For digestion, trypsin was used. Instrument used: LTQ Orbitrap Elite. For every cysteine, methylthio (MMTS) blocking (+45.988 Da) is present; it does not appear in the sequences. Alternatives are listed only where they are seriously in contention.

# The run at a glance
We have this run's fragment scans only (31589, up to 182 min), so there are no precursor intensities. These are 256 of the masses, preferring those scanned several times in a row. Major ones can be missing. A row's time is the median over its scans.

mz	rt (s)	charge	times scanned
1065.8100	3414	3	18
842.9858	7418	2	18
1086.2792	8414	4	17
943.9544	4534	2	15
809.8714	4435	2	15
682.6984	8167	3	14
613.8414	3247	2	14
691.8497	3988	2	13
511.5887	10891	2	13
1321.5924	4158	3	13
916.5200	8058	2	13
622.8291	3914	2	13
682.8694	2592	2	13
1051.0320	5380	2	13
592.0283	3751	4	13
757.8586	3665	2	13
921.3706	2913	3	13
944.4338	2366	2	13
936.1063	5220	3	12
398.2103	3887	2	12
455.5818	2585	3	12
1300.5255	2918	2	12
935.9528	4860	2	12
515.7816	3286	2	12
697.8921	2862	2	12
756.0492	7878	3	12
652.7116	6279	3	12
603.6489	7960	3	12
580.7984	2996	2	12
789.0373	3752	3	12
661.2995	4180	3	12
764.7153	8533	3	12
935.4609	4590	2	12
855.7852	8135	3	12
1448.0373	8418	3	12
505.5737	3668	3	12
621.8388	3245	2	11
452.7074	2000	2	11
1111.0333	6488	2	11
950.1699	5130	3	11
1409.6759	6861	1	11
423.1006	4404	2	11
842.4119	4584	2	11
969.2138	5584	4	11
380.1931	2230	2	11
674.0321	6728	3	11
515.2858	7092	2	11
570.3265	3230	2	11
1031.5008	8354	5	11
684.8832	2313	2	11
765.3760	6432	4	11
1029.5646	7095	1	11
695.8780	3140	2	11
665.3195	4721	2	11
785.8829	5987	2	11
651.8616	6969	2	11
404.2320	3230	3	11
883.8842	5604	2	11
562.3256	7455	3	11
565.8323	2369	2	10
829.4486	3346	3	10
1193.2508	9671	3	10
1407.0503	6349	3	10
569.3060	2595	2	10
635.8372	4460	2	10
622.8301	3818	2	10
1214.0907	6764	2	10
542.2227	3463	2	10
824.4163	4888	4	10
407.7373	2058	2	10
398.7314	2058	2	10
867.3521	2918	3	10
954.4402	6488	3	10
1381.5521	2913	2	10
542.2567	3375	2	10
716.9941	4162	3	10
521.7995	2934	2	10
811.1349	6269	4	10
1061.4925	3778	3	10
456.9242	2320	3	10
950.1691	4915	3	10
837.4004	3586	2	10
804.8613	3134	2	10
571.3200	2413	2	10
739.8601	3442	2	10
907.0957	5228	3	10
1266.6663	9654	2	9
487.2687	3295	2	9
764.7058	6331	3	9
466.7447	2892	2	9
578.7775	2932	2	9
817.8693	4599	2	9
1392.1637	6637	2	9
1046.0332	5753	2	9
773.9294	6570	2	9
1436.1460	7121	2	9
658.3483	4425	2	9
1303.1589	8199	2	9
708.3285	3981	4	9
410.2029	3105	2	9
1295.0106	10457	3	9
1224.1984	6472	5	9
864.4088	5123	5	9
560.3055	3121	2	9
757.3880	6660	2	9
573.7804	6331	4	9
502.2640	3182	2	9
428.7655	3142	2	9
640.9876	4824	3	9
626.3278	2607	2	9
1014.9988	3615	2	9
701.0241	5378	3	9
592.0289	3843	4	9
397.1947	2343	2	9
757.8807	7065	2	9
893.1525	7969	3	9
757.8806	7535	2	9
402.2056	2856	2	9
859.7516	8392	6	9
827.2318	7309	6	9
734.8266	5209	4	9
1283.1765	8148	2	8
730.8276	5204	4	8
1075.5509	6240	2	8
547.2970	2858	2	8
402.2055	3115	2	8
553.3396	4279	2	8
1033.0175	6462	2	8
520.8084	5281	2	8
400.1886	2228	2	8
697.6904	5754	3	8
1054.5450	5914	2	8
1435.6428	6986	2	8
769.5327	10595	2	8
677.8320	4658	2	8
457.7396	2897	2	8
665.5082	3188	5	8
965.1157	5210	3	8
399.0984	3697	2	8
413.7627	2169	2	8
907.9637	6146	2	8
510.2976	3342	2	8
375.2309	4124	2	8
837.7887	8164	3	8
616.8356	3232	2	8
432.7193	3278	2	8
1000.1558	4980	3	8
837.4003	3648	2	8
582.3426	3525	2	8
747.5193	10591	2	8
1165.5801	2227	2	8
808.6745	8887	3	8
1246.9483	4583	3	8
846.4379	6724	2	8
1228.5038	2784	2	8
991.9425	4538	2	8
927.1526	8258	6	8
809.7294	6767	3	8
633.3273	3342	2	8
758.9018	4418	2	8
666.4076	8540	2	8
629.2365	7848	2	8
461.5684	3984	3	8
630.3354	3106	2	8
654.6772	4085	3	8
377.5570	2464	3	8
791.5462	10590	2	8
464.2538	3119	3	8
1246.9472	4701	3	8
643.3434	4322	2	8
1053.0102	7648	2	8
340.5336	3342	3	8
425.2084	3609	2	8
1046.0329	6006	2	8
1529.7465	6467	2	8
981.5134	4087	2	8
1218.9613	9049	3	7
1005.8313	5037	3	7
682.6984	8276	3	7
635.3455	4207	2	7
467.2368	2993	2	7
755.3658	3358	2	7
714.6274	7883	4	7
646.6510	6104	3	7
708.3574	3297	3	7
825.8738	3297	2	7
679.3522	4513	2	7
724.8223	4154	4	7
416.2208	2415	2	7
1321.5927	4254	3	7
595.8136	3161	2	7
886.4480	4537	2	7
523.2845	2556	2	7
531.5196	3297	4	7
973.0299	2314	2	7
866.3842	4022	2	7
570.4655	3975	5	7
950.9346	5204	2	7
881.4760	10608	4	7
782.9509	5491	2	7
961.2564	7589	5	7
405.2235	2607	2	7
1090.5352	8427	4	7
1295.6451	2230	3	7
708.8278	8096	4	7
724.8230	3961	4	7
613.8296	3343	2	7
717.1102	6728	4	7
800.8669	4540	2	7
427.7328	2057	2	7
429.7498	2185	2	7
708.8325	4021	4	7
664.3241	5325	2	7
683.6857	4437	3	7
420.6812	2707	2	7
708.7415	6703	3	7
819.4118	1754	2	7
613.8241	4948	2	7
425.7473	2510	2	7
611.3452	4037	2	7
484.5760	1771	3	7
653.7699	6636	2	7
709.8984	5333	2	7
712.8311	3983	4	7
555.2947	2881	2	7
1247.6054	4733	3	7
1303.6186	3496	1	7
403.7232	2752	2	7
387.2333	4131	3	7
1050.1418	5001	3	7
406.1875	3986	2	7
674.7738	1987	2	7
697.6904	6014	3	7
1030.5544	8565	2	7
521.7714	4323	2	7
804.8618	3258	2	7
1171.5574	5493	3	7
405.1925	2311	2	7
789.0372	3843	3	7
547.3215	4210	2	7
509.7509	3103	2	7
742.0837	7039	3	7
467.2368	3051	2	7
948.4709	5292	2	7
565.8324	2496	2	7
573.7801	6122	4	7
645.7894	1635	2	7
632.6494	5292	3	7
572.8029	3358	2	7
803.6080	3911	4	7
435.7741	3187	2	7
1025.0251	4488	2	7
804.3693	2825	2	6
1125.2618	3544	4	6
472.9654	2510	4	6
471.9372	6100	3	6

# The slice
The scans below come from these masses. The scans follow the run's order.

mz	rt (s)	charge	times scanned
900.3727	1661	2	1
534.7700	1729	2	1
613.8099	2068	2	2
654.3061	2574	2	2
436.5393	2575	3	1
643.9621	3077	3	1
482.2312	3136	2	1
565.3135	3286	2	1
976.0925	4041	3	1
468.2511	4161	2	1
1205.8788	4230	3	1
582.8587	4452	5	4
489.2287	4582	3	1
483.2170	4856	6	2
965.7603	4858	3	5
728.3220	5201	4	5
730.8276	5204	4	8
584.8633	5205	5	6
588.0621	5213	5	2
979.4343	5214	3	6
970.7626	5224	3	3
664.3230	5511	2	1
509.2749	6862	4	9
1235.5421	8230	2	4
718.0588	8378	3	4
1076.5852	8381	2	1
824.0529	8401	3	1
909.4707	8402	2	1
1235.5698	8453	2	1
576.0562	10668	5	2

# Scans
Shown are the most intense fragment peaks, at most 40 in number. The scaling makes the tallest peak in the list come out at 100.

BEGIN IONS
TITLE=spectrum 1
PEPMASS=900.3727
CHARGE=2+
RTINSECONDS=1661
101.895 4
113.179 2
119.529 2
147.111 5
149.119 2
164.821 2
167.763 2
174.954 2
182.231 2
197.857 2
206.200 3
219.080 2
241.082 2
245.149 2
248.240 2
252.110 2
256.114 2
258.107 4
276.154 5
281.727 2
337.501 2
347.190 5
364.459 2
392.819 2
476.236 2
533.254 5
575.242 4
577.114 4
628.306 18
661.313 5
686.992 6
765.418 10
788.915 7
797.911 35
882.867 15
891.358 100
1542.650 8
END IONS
Sequences that fit: no confident match

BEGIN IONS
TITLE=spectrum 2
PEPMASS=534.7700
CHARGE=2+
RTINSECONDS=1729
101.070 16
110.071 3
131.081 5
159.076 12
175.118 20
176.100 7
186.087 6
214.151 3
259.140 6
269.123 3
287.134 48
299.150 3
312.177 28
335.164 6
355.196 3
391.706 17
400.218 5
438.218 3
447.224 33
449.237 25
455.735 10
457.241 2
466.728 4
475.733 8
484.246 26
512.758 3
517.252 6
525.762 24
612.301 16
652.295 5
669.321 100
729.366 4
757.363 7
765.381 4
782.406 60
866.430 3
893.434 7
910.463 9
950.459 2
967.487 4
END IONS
Sequences that fit:
#1 TGQLGYHHR: 99%
Interpreted peaks:
175.118 → y1
312.177 → y2
449.237 → y3
612.301 → y4
669.321 → y5
335.164 → y5++
782.406 → y6
391.706 → y6++
910.463 → y7
455.735 → y7++
967.487 → y8
484.246 → y8++
159.076 → b2
287.134 → b3
400.218 → b4
457.241 → b5
757.363 → b7
652.295 → y5-NH3
765.381 → y6-NH3
893.434 → y7-NH3
447.224 → y7-NH3++
950.459 → y8-NH3
475.733 → y8-NH3++
269.123 → b3-H2O
131.081 → a2
259.140 → a3
729.366 → a7
525.762 → prec-H2O++
186.087 → int(GQ)
101.070 → imm Q
110.071 → imm H

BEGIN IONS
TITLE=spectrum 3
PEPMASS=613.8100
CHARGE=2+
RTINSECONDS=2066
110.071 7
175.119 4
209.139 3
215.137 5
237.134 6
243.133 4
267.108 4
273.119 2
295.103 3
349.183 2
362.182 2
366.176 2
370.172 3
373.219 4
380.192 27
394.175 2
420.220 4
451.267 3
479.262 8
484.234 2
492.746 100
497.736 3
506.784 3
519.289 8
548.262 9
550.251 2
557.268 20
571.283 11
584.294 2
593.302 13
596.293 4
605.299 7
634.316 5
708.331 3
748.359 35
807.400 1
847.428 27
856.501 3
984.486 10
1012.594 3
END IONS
Sequences that fit:
#1 IEHVNDVASSR: 99%
Interpreted peaks:
175.119 → y1
349.183 → y3
420.220 → y4
519.289 → y5
634.316 → y6
748.359 → y7
847.428 → y8
984.486 → y9
492.746 → y9++
557.268 → y10++
243.133 → b2
380.192 → b3
479.262 → b4
593.302 → b5
708.331 → b6
807.400 → b7
484.234 → y9-NH3++
548.262 → y10-H2O++
362.182 → b3-H2O
215.137 → a2
451.267 → a4
605.299 → prec-NH3++
209.139 → int(HV-CO)
237.134 → int(HV)
267.108 → int(EH)
366.176 → int(EHV)
110.071 → imm H
Another precursor seems to contribute: SQGVNQLKPTR [z=2] - b3 273.119, y3 373.219, y7 856.501, y9 1012.594

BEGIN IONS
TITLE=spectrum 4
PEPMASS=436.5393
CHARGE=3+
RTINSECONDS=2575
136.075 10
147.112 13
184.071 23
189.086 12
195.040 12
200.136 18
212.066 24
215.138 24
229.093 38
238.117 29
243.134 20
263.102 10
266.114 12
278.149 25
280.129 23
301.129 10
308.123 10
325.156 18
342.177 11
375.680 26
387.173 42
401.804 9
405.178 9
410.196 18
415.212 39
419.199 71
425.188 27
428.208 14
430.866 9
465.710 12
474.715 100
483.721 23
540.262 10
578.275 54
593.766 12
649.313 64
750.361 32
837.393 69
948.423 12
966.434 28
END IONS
Sequences that fit:
#1 NNLESTAYHMK: 99%
Interpreted peaks:
147.112 → y1
278.149 → y2
415.212 → y3
578.275 → y4
649.313 → y5
325.156 → y5++
750.361 → y6
375.680 → y6++
837.393 → y7
419.199 → y7++
966.434 → y8
483.721 → y8++
540.262 → y9++
229.093 → b2
342.177 → b3
410.196 → y7-H2O++
948.423 → y8-H2O
474.715 → y8-H2O++
212.066 → b2-NH3
430.866 → prec-NH3+++
189.086 → int(ST)
215.138 → int(LE-CO)
243.134 → int(LE)
301.129 → int(YH)
136.075 → imm Y

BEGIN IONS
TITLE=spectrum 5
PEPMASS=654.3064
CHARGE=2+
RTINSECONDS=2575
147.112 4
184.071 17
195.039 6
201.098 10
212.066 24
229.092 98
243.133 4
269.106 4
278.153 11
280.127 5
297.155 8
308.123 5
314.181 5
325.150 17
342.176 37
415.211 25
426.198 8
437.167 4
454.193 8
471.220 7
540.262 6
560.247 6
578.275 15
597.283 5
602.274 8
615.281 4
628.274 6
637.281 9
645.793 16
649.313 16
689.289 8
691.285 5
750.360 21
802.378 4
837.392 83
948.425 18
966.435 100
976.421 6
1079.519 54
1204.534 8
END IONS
Same neutral mass as scan 4, at another charge and at about the same time. Recurring here: that scan's y2, y3, y4, y5, y6, y7, y8 and y9++.
Sequences that fit:
#1 NNLESTAYHMK: 99%
Interpreted peaks:
147.112 → y1
278.153 → y2
415.211 → y3
578.275 → y4
649.313 → y5
750.360 → y6
837.392 → y7
966.435 → y8
1079.519 → y9
540.262 → y9++
597.283 → y10++
229.092 → b2
342.176 → b3
471.220 → b4
948.425 → y8-H2O
212.066 → b2-NH3
325.150 → b3-NH3
454.193 → b4-NH3
201.098 → a2
314.181 → a3
645.793 → prec-NH3++
243.133 → int(LE)
269.106 → int(HM)

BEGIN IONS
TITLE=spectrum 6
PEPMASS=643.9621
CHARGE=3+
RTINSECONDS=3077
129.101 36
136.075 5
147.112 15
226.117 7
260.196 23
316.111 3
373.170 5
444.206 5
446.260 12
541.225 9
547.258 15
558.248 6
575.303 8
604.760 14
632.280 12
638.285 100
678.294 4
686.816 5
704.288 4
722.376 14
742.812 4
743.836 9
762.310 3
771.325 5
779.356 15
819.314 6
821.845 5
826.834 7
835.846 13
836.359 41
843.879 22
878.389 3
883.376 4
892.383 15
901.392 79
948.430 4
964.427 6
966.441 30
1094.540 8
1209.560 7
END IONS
Sequences that fit:
#1 KDEANYDKEDFEGELK: 99%
Interpreted peaks:
147.112 → y1
260.196 → y2
446.260 → y4
575.303 → y5
722.376 → y6
966.441 → y8
1094.540 → y9
1209.560 → y10
686.816 → y11++
743.836 → y12++
779.356 → y13++
843.879 → y14++
901.392 → y15++
373.170 → b3
444.206 → b4
558.248 → b5
964.427 → b8
604.760 → b10++
678.294 → b11++
742.812 → b12++
771.325 → b13++
835.846 → b14++
892.383 → b15++
129.101 → y1-H2O
948.430 → y8-H2O
226.117 → b2-H2O
541.225 → b5-NH3
704.288 → b6-NH3
819.314 → b7-NH3
762.310 → b13-H2O++
826.834 → b14-H2O++
883.376 → b15-H2O++
638.285 → prec-NH3+++
316.111 → int(DEA)
136.075 → imm Y

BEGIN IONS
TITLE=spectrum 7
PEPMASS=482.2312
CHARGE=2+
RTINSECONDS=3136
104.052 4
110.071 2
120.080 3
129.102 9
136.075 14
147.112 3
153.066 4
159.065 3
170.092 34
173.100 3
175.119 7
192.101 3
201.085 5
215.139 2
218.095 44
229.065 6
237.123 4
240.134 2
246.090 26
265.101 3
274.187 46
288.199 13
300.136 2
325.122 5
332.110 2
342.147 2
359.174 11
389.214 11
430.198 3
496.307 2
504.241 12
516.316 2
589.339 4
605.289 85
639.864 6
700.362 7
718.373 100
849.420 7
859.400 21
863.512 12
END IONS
Sequences that fit:
#1 NMLTDDVR: 99%
Interpreted peaks:
175.119 → y1
274.187 → y2
389.214 → y3
504.241 → y4
605.289 → y5
718.373 → y6
849.420 → y7
246.090 → b2
359.174 → b3
700.362 → y6-H2O
229.065 → b2-NH3
342.147 → b3-NH3
218.095 → a2
215.139 → int(LT)
332.110 → int(TDD)
104.052 → imm M

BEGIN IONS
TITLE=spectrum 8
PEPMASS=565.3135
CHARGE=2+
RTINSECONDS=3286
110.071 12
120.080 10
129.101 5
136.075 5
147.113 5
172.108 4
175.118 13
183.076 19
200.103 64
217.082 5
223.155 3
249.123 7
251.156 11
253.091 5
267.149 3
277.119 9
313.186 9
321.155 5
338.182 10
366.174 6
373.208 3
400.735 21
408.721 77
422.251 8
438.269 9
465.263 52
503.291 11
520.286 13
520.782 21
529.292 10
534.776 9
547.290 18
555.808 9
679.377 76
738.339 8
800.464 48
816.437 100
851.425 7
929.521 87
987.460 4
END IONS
Sequences that fit:
#1 AQLHDLIYR as its M+1 isotope: 50%
#2 AQLHDLLYR as its M+1 isotope: 50%
Leucine and isoleucine cannot be told apart here.
Interpreted peaks under the best match:
175.118 → y1
338.182 → y2
679.377 → y5
816.437 → y6
408.721 → y6++
929.521 → y7
465.263 → y7++
529.292 → y8++
200.103 → b2
313.186 → b3
321.155 → y2-NH3
520.286 → y8-H2O++
520.782 → y8-NH3++
183.076 → b2-NH3
172.108 → a2
555.808 → prec-H2O++
253.091 → int(HD)
366.174 → int(LHD)
110.071 → imm H
136.075 → imm Y

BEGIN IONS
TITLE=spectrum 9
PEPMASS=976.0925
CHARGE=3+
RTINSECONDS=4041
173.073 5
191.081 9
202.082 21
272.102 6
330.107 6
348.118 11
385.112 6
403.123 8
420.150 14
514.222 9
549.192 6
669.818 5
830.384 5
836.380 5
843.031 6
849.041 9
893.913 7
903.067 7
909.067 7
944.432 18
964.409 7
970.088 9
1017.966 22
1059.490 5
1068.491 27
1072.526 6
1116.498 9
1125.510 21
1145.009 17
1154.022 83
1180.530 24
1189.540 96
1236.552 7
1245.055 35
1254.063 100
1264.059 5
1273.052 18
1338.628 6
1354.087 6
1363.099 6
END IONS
Sequences that fit:
#1 SNW[+31.9898]EAGNTFTCSVLHEGLHNHHTEK: 40%
Interpreted peaks:
1072.526 → y9
1338.628 → y11
669.818 → y11++
893.913 → y15++
944.432 → y16++
1017.966 → y17++
1068.491 → y18++
1125.510 → y19++
1154.022 → y20++
1189.540 → y21++
1254.063 → y22++
836.380 → y22+++
1363.099 → y23++
909.067 → y23+++
202.082 → b2
420.150 → b3
549.192 → b4
1059.490 → y18-H2O++
1116.498 → y19-H2O++
1145.009 → y20-H2O++
1180.530 → y21-H2O++
1245.055 → y22-H2O++
1354.087 → y23-H2O++
403.123 → b3-NH3
970.088 → prec-H2O+++
330.107 → int(W[+31.9898]E-H2O)
348.118 → int(W[+31.9898]E)

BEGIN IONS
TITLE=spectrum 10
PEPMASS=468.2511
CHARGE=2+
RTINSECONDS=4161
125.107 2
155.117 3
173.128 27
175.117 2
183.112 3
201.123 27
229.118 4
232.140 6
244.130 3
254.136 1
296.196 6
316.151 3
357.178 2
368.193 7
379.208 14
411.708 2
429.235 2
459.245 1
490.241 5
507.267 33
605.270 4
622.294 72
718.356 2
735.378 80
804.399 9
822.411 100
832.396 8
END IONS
Sequences that fit:
#1 LSLDQFGR: 99%
Interpreted peaks:
175.117 → y1
232.140 → y2
379.208 → y3
507.267 → y4
254.136 → y4++
622.294 → y5
735.378 → y6
368.193 → y6++
822.411 → y7
411.708 → y7++
201.123 → b2
429.235 → b4
490.241 → y4-NH3
605.270 → y5-NH3
718.356 → y6-NH3
804.399 → y7-H2O
183.112 → b2-H2O
296.196 → b3-H2O
173.128 → a2
459.245 → prec-H2O++
229.118 → int(LD)
316.151 → int(SLD)
357.178 → int(LDQ)

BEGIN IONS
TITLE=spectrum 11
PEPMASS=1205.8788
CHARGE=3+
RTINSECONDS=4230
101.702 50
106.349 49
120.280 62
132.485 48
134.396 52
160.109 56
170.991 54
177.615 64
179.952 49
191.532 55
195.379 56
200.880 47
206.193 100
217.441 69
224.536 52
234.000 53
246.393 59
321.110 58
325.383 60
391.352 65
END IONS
Sequences that fit: no reliable match

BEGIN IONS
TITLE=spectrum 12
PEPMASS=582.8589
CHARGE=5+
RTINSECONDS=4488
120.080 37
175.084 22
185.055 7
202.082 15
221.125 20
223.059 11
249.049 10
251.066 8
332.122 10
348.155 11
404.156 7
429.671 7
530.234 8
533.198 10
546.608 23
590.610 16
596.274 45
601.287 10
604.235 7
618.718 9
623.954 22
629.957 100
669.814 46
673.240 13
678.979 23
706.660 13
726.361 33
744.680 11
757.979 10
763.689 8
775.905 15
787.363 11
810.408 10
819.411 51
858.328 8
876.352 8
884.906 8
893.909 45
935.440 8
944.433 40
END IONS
Sequences that fit:
#1 SNW[+15.9949]EAGNTFTCSVLHEGLHNHHTEK: 90%
Interpreted peaks:
601.287 → y10++
669.814 → y11++
726.361 → y12++
819.411 → y14++
546.608 → y14+++
893.909 → y15++
596.274 → y15+++
944.433 → y16++
629.957 → y16+++
678.979 → y17+++
202.082 → b2
404.156 → b3
533.198 → b4
604.235 → b5
876.352 → b8
810.408 → y14-H2O++
884.906 → y15-H2O++
185.055 → b2-NH3
858.328 → b8-H2O
332.122 → int(W[+15.9949]E)
120.080 → imm F

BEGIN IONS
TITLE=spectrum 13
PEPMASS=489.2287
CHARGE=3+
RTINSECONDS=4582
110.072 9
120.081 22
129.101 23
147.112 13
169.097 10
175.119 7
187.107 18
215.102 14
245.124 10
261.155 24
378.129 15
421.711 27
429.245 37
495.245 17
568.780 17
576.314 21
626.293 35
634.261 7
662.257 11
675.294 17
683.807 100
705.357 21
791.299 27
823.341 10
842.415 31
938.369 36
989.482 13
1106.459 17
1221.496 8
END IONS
Sequences that fit:
#1 VDDFFHEFPANK: 99%
Interpreted peaks:
147.112 → y1
261.155 → y2
429.245 → y4
576.314 → y5
705.357 → y6
842.415 → y7
421.711 → y7++
989.482 → y8
495.245 → y8++
568.780 → y9++
626.293 → y10++
683.807 → y11++
215.102 → b2
129.101 → y1-H2O
675.294 → y11-NH3++
187.107 → a2
169.097 → int(PA)
378.129 → int(DDF)
110.072 → imm H
120.081 → imm F

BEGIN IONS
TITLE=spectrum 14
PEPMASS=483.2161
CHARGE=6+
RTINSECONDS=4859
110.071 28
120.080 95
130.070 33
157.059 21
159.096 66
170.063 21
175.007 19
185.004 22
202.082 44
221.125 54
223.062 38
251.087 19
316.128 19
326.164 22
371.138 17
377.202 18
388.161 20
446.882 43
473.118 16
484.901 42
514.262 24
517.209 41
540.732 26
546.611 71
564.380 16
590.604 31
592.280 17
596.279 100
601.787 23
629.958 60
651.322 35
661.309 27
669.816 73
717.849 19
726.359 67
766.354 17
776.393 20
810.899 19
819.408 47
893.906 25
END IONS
Against scan 12, the neutral mass is about 16.01 Da lighter. The peaks in common include scan 12's b2, y11++, y12++, y14++, y14+++, y15++, y15+++ and y16+++. Moved by the same mass: that scan's b3 to 388.161.
Sequences that fit:
#1 SNWEAGNTFTCSVLHEGLHNHHTEK: 90%
Interpreted peaks:
377.202 → y3
514.262 → y4
651.322 → y5
326.164 → y5++
669.816 → y11++
446.882 → y11+++
726.359 → y12++
819.408 → y14++
546.611 → y14+++
893.906 → y15++
596.279 → y15+++
629.958 → y16+++
202.082 → b2
388.161 → b3
517.209 → b4
130.070 → y2-NH3++
592.280 → y10-H2O++
661.309 → y11-NH3++
717.849 → y12-NH3++
810.899 → y14-NH3++
371.138 → b3-NH3
316.128 → int(WE)
110.071 → imm H
120.080 → imm F

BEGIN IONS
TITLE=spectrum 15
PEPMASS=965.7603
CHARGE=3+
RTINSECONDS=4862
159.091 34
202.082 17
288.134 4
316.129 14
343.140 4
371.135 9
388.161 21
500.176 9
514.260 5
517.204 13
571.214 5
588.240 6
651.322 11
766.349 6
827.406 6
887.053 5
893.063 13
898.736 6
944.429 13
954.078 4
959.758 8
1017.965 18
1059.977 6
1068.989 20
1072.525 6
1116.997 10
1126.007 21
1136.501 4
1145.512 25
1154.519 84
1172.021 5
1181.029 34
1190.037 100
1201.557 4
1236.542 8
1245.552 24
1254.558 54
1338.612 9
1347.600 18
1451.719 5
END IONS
Against scan 14, this peptide measures about 1.01 Da heavier. Recurring here: that scan's b2, b3, b4, y4 and y5.
Sequences that fit:
#1 SNWEAGN[+0.9840]TFTCSVLHEGLHNHHTEK: 85%
Interpreted peaks:
514.260 → y4
651.322 → y5
1072.525 → y9
1201.557 → y10
1338.612 → y11
1451.719 → y12
944.429 → y16++
1017.965 → y17++
1126.007 → y19++
1154.519 → y20++
1190.037 → y21++
1254.558 → y22++
1347.600 → y23++
898.736 → y23+++
202.082 → b2
388.161 → b3
517.204 → b4
588.240 → b5
1059.977 → y18-NH3++
1116.997 → y19-H2O++
1145.512 → y20-H2O++
1181.029 → y21-H2O++
1245.552 → y22-H2O++
371.135 → b3-NH3
500.176 → b4-NH3
571.214 → b5-NH3
959.758 → prec-H2O+++
288.134 → int(WE-CO)
316.129 → int(WE)
159.091 → imm W

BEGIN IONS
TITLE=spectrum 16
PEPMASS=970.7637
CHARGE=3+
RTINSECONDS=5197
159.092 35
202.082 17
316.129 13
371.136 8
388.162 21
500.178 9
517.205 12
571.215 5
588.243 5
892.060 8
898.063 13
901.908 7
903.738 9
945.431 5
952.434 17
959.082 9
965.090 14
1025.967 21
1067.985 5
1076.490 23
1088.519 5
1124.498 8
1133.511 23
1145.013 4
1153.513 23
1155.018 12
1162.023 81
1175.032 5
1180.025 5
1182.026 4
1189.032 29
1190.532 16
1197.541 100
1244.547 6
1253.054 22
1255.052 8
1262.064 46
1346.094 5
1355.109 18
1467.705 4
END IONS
Sequences that fit:
#1 SNWEAGNTFTCSVLHEGLHNH[+15.9949]HTEK: 10%
#2 SNWEAGNTFTCSVLHEGLHNHH[+15.9949]TEK: 10%
#3 SNWEAGNTFTCSVLHEGLH[+15.9949]NHHTEK: 10%
The peaks do not settle the modification site.
Interpreted peaks under the best match:
1088.519 → y9
1467.705 → y12
901.908 → y15++
952.434 → y16++
1025.967 → y17++
1076.490 → y18++
1133.511 → y19++
1162.023 → y20++
1197.541 → y21++
1262.064 → y22++
1355.109 → y23++
903.738 → y23+++
202.082 → b2
388.162 → b3
517.205 → b4
588.243 → b5
1067.985 → y18-NH3++
1124.498 → y19-H2O++
1153.513 → y20-NH3++
1189.032 → y21-NH3++
1253.054 → y22-H2O++
1346.094 → y23-H2O++
371.136 → b3-NH3
500.178 → b4-NH3
571.215 → b5-NH3
965.090 → prec-NH3+++
316.129 → int(WE)
159.092 → imm W

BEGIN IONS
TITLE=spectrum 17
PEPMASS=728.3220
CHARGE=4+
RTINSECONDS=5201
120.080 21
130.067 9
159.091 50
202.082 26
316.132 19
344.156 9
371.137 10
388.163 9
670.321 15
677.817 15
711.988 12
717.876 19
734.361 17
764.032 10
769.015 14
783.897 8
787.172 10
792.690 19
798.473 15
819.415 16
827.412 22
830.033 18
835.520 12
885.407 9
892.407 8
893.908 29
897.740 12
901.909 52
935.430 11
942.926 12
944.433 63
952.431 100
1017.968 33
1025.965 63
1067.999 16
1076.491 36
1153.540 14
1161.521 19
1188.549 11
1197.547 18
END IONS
Sequences that fit:
#1 SNWEAGNTFTCSVLH[+15.9949]EGLHNHHTEK: 10%
#2 SNWEAGNTFTCSVLHEGLHNH[+15.9949]HTEK: 5%
#3 SNWEAGNTFTCSVLHEGLHNHH[+15.9949]TEK: 5%
#4 SNWEAGNTFTCSVLHEGLH[+15.9949]NHHTEK: 5%
The peaks do not settle the modification site.
Interpreted peaks under the best match:
677.817 → y11++
734.361 → y12++
783.897 → y13++
827.412 → y14++
901.909 → y15++
952.431 → y16++
1025.965 → y17++
1076.491 → y18++
1197.547 → y21++
202.082 → b2
388.163 → b3
130.067 → y2-NH3++
885.407 → y7-NH3
1188.549 → y21-H2O++
371.137 → b3-NH3
316.132 → int(WE)
344.156 → int(AGNT)
120.080 → imm F
159.091 → imm W

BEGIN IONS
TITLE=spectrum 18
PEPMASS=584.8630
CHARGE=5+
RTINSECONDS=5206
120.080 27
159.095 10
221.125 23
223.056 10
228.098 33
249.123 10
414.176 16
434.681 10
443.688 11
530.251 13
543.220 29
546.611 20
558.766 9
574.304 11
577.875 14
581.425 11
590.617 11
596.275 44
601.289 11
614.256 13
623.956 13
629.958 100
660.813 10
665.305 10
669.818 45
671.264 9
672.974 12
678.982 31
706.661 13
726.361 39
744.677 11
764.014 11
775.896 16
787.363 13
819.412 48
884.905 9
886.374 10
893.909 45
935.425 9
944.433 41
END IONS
Compared with scan 14, the neutral mass is about 26.03 Da heavier. Recurring here: scan 14's y11++, y12++, y14++, y14+++, y15++, y15+++ and y16+++. Shifted by that mass: scan 14's b3 to 414.176.
Sequences that fit:
#1 [+26.0157]-SNWEAGNTFTCSVLHEGLHNHHTEK: 90%
Interpreted peaks:
601.289 → y10++
669.818 → y11++
726.361 → y12++
775.896 → y13++
819.412 → y14++
546.611 → y14+++
893.909 → y15++
596.275 → y15+++
944.433 → y16++
629.958 → y16+++
678.982 → y17+++
228.098 → b2
414.176 → b3
543.220 → b4
614.256 → b5
886.374 → b8
249.123 → y4-NH3++
660.813 → y11-H2O++
884.905 → y15-H2O++
935.425 → y16-H2O++
120.080 → imm F

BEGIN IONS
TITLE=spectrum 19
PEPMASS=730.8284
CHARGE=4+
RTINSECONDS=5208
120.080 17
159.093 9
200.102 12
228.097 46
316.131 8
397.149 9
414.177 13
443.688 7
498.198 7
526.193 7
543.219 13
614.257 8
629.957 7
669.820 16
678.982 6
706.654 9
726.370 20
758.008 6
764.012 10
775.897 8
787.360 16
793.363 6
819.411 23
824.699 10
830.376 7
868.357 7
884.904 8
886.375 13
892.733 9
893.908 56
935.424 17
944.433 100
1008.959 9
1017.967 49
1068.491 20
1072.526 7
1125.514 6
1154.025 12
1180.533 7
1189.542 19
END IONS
Same neutral mass as scan 18, at another charge and at about the same time. The peaks in common include scan 18's b8, y11++, y13++, y14++, y15++, y16++, y16+++ and y17+++.
Sequences that fit:
#1 [+26.0157]-SNWEAGNTFTCSVLHEGLHNHHTEK: 85%
Interpreted peaks:
1072.526 → y9
669.820 → y11++
775.897 → y13++
819.411 → y14++
893.908 → y15++
944.433 → y16++
629.957 → y16+++
1017.967 → y17++
678.982 → y17+++
1068.491 → y18++
1125.514 → y19++
1154.025 → y20++
1189.542 → y21++
793.363 → y21+++
228.097 → b2
414.177 → b3
543.219 → b4
614.257 → b5
886.375 → b8
884.904 → y15-H2O++
935.424 → y16-H2O++
1008.959 → y17-H2O++
1180.533 → y21-H2O++
397.149 → b3-NH3
526.193 → b4-NH3
868.357 → b8-H2O
200.102 → a2
316.131 → int(WE)
120.080 → imm F
159.093 → imm W

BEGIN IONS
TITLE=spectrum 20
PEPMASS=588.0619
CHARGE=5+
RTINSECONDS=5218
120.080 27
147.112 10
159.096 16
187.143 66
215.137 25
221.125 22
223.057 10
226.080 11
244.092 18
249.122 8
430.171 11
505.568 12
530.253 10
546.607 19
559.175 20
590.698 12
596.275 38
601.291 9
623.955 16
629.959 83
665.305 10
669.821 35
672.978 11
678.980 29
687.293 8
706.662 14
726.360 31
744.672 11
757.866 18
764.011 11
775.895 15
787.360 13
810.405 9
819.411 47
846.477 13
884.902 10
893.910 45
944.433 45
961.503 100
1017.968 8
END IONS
Sequences that fit:
#1 [+42.0106]-SNWEAGNTFTCSVLHEGLHNHHTEK: 35%
Interpreted peaks:
147.112 → y1
601.291 → y10++
669.821 → y11++
726.360 → y12++
775.895 → y13++
819.411 → y14++
546.607 → y14+++
893.910 → y15++
596.275 → y15+++
944.433 → y16++
629.959 → y16+++
1017.968 → y17++
678.980 → y17+++
244.092 → b2
430.171 → b3
249.122 → y4-NH3++
810.405 → y14-H2O++
884.902 → y15-H2O++
226.080 → b2-H2O
120.080 → imm F

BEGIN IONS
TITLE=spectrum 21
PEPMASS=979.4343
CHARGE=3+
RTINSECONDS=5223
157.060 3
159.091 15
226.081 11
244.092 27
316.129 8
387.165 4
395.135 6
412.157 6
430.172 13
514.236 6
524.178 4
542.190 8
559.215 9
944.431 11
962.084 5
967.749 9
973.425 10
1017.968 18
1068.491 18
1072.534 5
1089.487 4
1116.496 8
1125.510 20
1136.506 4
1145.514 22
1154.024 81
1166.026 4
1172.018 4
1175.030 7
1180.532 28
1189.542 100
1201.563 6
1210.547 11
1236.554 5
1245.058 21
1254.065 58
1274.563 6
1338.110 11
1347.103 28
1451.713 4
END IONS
Sequences that fit:
#1 [+42.0106]-SNWEAGNTFTCSVLHEGLHNHHTEK: 35%
Interpreted peaks:
1072.534 → y9
1201.563 → y10
1451.713 → y12
944.431 → y16++
1017.968 → y17++
1068.491 → y18++
1125.510 → y19++
1154.024 → y20++
1189.542 → y21++
1254.065 → y22++
1347.103 → y23++
244.092 → b2
430.172 → b3
559.215 → b4
1145.514 → y20-NH3++
1180.532 → y21-H2O++
1245.058 → y22-H2O++
226.081 → b2-H2O
412.157 → b3-H2O
542.190 → b4-NH3
973.425 → prec-H2O+++
316.129 → int(WE)
387.165 → int(WEA)
159.091 → imm W

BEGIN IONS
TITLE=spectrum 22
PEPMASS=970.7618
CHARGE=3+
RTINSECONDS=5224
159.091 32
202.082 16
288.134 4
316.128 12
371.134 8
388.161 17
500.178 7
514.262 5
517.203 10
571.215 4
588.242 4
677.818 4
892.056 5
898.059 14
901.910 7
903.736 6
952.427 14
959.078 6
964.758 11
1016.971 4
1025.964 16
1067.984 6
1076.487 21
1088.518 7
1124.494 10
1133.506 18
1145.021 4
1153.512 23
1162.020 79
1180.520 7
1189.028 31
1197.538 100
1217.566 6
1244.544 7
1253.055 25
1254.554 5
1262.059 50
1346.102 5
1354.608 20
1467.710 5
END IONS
Sequences that fit:
#1 SNWEAGNTFTCSVLHEGLHNH[+15.9949]HTEK: 35%
#2 SNWEAGNTFTCSVLHEGLH[+15.9949]NHHTEK: 35%
The peaks do not settle the modification site.
Interpreted peaks under the best match:
514.262 → y4
1088.518 → y9
1217.566 → y10
677.818 → y11++
1467.710 → y12
901.910 → y15++
952.427 → y16++
1025.964 → y17++
1076.487 → y18++
1133.506 → y19++
1162.020 → y20++
1197.538 → y21++
1262.059 → y22++
903.736 → y23+++
202.082 → b2
388.161 → b3
517.203 → b4
588.242 → b5
1067.984 → y18-NH3++
1124.494 → y19-H2O++
1153.512 → y20-NH3++
1189.028 → y21-NH3++
1253.055 → y22-H2O++
1346.102 → y23-H2O++
371.134 → b3-NH3
500.178 → b4-NH3
571.215 → b5-NH3
964.758 → prec-H2O+++
288.134 → int(WE-CO)
316.128 → int(WE)
159.091 → imm W

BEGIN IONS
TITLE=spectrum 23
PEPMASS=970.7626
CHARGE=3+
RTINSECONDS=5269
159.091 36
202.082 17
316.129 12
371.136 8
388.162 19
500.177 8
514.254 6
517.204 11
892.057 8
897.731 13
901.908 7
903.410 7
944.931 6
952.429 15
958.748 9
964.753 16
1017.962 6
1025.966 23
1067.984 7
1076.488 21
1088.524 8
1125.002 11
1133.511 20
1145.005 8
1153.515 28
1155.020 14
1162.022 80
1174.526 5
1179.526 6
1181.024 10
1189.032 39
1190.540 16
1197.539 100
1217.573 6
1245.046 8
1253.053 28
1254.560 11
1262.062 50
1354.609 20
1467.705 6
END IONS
Sequences that fit:
#1 SNWEAGNTFTCSVLHEGLHNH[+15.9949]HTEK: 30%
#2 SNWEAGNTFTCSVLHEGLH[+15.9949]NHHTEK: 30%
#3 SNWEAGNTFTCSVLHEGLHNHH[+15.9949]TEK: 10%
The peaks do not settle the modification site.
Interpreted peaks under the best match:
1088.524 → y9
1217.573 → y10
1467.705 → y12
901.908 → y15++
952.429 → y16++
1025.966 → y17++
1076.488 → y18++
1133.511 → y19++
1162.022 → y20++
1197.539 → y21++
1262.062 → y22++
202.082 → b2
388.162 → b3
517.204 → b4
1067.984 → y18-NH3++
1125.002 → y19-NH3++
1153.515 → y20-NH3++
1189.032 → y21-NH3++
1253.053 → y22-H2O++
371.136 → b3-NH3
500.177 → b4-NH3
964.753 → prec-H2O+++
316.129 → int(WE)
159.091 → imm W

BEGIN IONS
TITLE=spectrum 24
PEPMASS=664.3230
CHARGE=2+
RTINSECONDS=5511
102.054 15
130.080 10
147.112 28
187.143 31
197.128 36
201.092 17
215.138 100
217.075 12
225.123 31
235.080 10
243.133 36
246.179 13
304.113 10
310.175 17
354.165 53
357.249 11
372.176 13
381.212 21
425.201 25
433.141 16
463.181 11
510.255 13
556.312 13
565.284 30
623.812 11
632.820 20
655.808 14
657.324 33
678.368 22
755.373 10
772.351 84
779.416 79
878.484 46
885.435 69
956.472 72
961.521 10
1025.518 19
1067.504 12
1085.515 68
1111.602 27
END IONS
Sequences that fit:
#1 ELEALDFEAYK: 99%
Interpreted peaks:
147.112 → y1
310.175 → y2
381.212 → y3
510.255 → y4
657.324 → y5
772.351 → y6
885.435 → y7
956.472 → y8
1085.515 → y9
243.133 → b2
372.176 → b3
1067.504 → y9-H2O
225.123 → b2-H2O
354.165 → b3-H2O
425.201 → b4-H2O
102.054 → a1
215.138 → a2
655.808 → prec-NH3++
463.181 → int(DFEA)

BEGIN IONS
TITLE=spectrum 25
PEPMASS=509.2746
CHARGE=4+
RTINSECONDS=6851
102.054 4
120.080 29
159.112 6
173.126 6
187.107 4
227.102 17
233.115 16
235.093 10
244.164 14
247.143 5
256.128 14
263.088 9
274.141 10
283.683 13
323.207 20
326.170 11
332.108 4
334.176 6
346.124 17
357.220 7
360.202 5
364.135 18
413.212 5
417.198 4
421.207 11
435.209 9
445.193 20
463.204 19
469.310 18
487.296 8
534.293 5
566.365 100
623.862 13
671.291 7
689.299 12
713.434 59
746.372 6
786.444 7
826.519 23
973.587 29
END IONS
Sequences that fit:
#1 ICTVPEVSSVFIFPPKPK: 99%
Interpreted peaks:
244.164 → y2
469.310 → y4
566.365 → y5
283.683 → y5++
713.434 → y6
357.220 → y6++
826.519 → y7
973.587 → y8
487.296 → y8++
623.862 → y11++
786.444 → y14++
263.088 → b2
364.135 → b3
463.204 → b4
689.299 → b6
346.124 → b3-H2O
445.193 → b4-H2O
671.291 → b6-H2O
235.093 → a2
435.209 → a4
159.112 → int(VS-CO)
187.107 → int(VS)
227.102 → int(PE)
247.143 → int(VF)
256.128 → int(VSS-H2O)
274.141 → int(VSS)
323.207 → int(PPK)
326.170 → int(VPE)
334.176 → int(SVF)
421.207 → int(SSVF)
102.054 → imm E
120.080 → imm F

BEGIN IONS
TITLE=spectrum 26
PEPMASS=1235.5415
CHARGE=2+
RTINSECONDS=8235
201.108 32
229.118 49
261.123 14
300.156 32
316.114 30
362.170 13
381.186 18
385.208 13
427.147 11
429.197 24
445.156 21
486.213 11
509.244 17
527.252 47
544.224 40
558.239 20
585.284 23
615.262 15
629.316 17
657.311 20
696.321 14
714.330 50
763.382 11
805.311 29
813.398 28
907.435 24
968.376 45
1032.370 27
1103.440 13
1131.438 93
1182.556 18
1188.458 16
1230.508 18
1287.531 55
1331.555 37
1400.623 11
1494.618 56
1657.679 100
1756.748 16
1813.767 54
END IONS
Sequences that fit:
#1 VEAEDLGVYYCFQGSHVPYTF: 99%
Interpreted peaks:
527.252 → y4
763.382 → y6
907.435 → y8
1182.556 → y10
1331.555 → y11
1494.618 → y12
1657.679 → y13
1756.748 → y14
1813.767 → y15
229.118 → b2
300.156 → b3
429.197 → b4
544.224 → b5
657.311 → b6
714.330 → b7
813.398 → b8
509.244 → y4-H2O
696.321 → b7-H2O
629.316 → a6
261.123 → int(PY)
316.114 → int(AED)
362.170 → int(PYT)
381.186 → int(GSHV)
385.208 → int(DLGV)
445.156 → int(EAED)

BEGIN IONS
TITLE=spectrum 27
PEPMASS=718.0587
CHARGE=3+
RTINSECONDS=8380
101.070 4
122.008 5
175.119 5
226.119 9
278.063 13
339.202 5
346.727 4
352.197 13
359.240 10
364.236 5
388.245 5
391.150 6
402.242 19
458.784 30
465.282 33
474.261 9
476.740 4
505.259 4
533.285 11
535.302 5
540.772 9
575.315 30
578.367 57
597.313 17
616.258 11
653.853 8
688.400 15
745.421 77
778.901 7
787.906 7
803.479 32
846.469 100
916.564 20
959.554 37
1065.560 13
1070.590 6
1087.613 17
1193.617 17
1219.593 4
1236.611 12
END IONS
Sequences that fit:
#1 TIHLIPQLCQLTGLTDAIR: 99%
Interpreted peaks:
175.119 → y1
359.240 → y3
575.315 → y5
688.400 → y6
745.421 → y7
846.469 → y8
959.554 → y9
1087.613 → y10
1236.611 → y11
787.906 → y14++
352.197 → b3
465.282 → b4
578.367 → b5
803.479 → b7
402.242 → b7++
916.564 → b8
458.784 → b8++
1065.560 → b9
533.285 → b9++
1193.617 → b10
597.313 → b10++
653.853 → b11++
1070.590 → y10-NH3
535.302 → y10-H2O++
1219.593 → y11-NH3
778.901 → y14-H2O++
226.119 → int(PQ)
278.063 → int(CQ)
339.202 → int(IPQ)
364.236 → int(IHL)
391.150 → int(QLC)
616.258 → int(PQLCQ)
101.070 → imm Q

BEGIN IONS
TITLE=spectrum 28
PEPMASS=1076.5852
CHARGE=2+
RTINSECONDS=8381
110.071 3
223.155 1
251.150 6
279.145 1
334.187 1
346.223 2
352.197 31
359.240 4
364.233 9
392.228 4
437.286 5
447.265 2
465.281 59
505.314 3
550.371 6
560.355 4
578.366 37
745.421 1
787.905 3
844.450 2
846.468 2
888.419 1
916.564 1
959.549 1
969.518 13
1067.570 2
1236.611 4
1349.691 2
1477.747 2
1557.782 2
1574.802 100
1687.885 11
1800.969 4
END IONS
Same neutral mass as scan 27, at another charge and at about the same time. The peaks in common include that scan's b5, b8, y3, y7, y8, y9, y11 and y14++.
Sequences that fit:
#1 TIHLIPQLCQLTGLTDAIR: 99%
Interpreted peaks:
359.240 → y3
745.421 → y7
846.468 → y8
959.549 → y9
1236.611 → y11
1349.691 → y12
1477.747 → y13
1574.802 → y14
787.905 → y14++
1687.885 → y15
844.450 → y15++
1800.969 → y16
969.518 → y17++
352.197 → b3
465.281 → b4
578.366 → b5
916.564 → b8
1557.782 → y14-NH3
334.187 → b3-H2O
560.355 → b5-H2O
437.286 → a4
550.371 → a5
1067.570 → prec-H2O++
223.155 → int(IH-CO)
251.150 → int(IH)
364.233 → int(IHL)
110.071 → imm H

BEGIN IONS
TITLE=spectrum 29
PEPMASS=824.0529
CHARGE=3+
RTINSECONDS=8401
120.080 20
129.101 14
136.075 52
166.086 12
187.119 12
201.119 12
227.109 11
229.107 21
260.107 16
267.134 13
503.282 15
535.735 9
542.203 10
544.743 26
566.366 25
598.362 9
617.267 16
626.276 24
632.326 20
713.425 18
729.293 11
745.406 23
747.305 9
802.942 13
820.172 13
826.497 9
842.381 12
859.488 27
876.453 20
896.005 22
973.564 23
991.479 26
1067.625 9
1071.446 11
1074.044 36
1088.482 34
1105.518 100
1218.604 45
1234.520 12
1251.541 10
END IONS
Sequences that fit:
#1 QGMNQTSINNYINDMLENIEK as its M+1 isotope: 90%
Interpreted peaks:
503.282 → y4
632.326 → y5
745.406 → y6
876.453 → y7
991.479 → y8
1105.518 → y9
1218.604 → y10
747.305 → b7
1088.482 → b10
1251.541 → b11
129.101 → y1-H2O
544.743 → y9-NH3++
542.203 → b5-NH3
729.293 → b7-H2O
842.381 → b8-H2O
1071.446 → b10-NH3
1234.520 → b11-NH3
136.075 → imm Y

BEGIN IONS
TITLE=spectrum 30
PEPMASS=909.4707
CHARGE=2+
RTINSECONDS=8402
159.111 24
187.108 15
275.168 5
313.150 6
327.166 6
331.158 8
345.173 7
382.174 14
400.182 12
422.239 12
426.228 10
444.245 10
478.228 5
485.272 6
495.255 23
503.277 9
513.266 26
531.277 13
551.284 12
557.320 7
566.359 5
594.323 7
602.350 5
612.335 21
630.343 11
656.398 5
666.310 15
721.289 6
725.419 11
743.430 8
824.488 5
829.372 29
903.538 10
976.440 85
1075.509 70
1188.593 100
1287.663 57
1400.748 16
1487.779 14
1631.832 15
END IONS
Sequences that fit:
#1 SVGSSLVLVFYDEFQK: 99%
Interpreted peaks:
275.168 → y2
422.239 → y3
551.284 → y4
666.310 → y5
829.372 → y6
976.440 → y7
1075.509 → y8
1188.593 → y9
1287.663 → y10
1400.748 → y11
1487.779 → y12
1631.832 → y14
187.108 → b2
331.158 → b4
531.277 → b6
630.343 → b7
743.430 → b8
313.150 → b4-H2O
400.182 → b5-H2O
513.266 → b6-H2O
612.335 → b7-H2O
725.419 → b8-H2O
824.488 → b9-H2O
159.111 → a2
602.350 → a7

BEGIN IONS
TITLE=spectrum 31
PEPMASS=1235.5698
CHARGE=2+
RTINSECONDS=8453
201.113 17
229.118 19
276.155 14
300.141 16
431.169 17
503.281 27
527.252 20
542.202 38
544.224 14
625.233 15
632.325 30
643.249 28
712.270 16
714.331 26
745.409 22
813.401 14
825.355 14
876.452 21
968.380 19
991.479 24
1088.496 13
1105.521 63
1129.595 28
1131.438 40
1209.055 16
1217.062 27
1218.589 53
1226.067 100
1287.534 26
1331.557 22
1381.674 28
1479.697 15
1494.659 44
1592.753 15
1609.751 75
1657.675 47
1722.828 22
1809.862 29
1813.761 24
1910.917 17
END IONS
Sequences that fit:
#1 QGMNQTSINNYINDMLENIEK as its M+1 isotope: 90%
Interpreted peaks:
276.155 → y2
503.281 → y4
632.325 → y5
745.409 → y6
876.452 → y7
991.479 → y8
1105.521 → y9
1218.589 → y10
1381.674 → y11
1609.751 → y13
1722.828 → y14
1809.862 → y15
1910.917 → y16
431.169 → b4
1088.496 → b10
1592.753 → y13-NH3
542.202 → b5-NH3
643.249 → b6-NH3
1226.067 → prec-H2O++

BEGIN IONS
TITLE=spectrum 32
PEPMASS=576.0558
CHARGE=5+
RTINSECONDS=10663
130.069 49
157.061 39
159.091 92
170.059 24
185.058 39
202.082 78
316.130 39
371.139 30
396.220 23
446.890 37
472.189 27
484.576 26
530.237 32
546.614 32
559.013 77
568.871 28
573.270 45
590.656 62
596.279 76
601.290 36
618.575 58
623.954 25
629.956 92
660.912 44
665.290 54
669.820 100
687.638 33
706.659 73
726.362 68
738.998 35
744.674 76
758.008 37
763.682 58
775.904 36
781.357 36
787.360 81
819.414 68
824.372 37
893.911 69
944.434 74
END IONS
Sequences that fit:
#1 SNWEAGNT[-18.0106]FTCSVLHEGLHNHHTEK: 40%
#2 SNWE[-18.0106]AGNTFTCSVLHEGLHNHHTEK: 40%
The peaks do not settle the modification site.
Interpreted peaks under the best match:
601.290 → y10++
669.820 → y11++
726.362 → y12++
484.576 → y12+++
775.904 → y13++
819.414 → y14++
546.614 → y14+++
893.911 → y15++
596.279 → y15+++
944.434 → y16++
629.956 → y16+++
706.659 → y18+++
744.674 → y19+++
763.682 → y20+++
787.360 → y21+++
202.082 → b2
130.069 → y2-NH3++
185.058 → b2-NH3
371.139 → b3-NH3
316.130 → int(WE)
159.091 → imm W

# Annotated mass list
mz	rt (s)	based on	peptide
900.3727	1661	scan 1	unknown
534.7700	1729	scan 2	TGQLGYHHR
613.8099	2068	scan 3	IEHVNDVASSR
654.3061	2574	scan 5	NNLESTAYHMK
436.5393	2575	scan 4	NNLESTAYHMK
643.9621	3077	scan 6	KDEANYDKEDFEGELK
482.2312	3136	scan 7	NMLTDDVR
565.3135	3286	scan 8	AQLHDLIYR as its M+1 isotope (I or L uncertain)
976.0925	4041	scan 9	SNW[+31.9898]EAGNTFTCSVLHEGLHNHHTEK (only a guess)
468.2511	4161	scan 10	LSLDQFGR
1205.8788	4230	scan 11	unknown
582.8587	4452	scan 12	SNW[+15.9949]EAGNTFTCSVLHEGLHNHHTEK
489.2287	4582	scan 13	VDDFFHEFPANK
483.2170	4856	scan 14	SNWEAGNTFTCSVLHEGLHNHHTEK
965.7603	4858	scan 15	SNWEAGN[+0.9840]TFTCSVLHEGLHNHHTEK
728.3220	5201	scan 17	SNWEAGNTFTCSVLH[+15.9949]EGLHNHHTEK (only a guess)
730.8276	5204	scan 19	[+26.0157]-SNWEAGNTFTCSVLHEGLHNHHTEK
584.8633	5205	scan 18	[+26.0157]-SNWEAGNTFTCSVLHEGLHNHHTEK
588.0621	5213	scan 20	[+42.0106]-SNWEAGNTFTCSVLHEGLHNHHTEK (only a guess)
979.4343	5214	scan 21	[+42.0106]-SNWEAGNTFTCSVLHEGLHNHHTEK (only a guess)
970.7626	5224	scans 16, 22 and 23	SNWEAGNTFTCSVLHEGLHNH[+15.9949]HTEK (only a guess)
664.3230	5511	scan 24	ELEALDFEAYK
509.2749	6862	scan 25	ICTVPEVSSVFIFPPKPK
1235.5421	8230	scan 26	VEAEDLGVYYCFQGSHVPYTF
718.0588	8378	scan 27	TIHLIPQLCQLTGLTDAIR
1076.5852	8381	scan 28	TIHLIPQLCQLTGLTDAIR
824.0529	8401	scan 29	QGMNQTSINNYINDMLENIEK as its M+1 isotope
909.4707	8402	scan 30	SVGSSLVLVFYDEFQK
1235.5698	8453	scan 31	QGMNQTSINNYINDMLENIEK as its M+1 isotope
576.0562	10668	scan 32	SNWEAGNT[-18.0106]FTCSVLHEGLHNHHTEK (only a guess)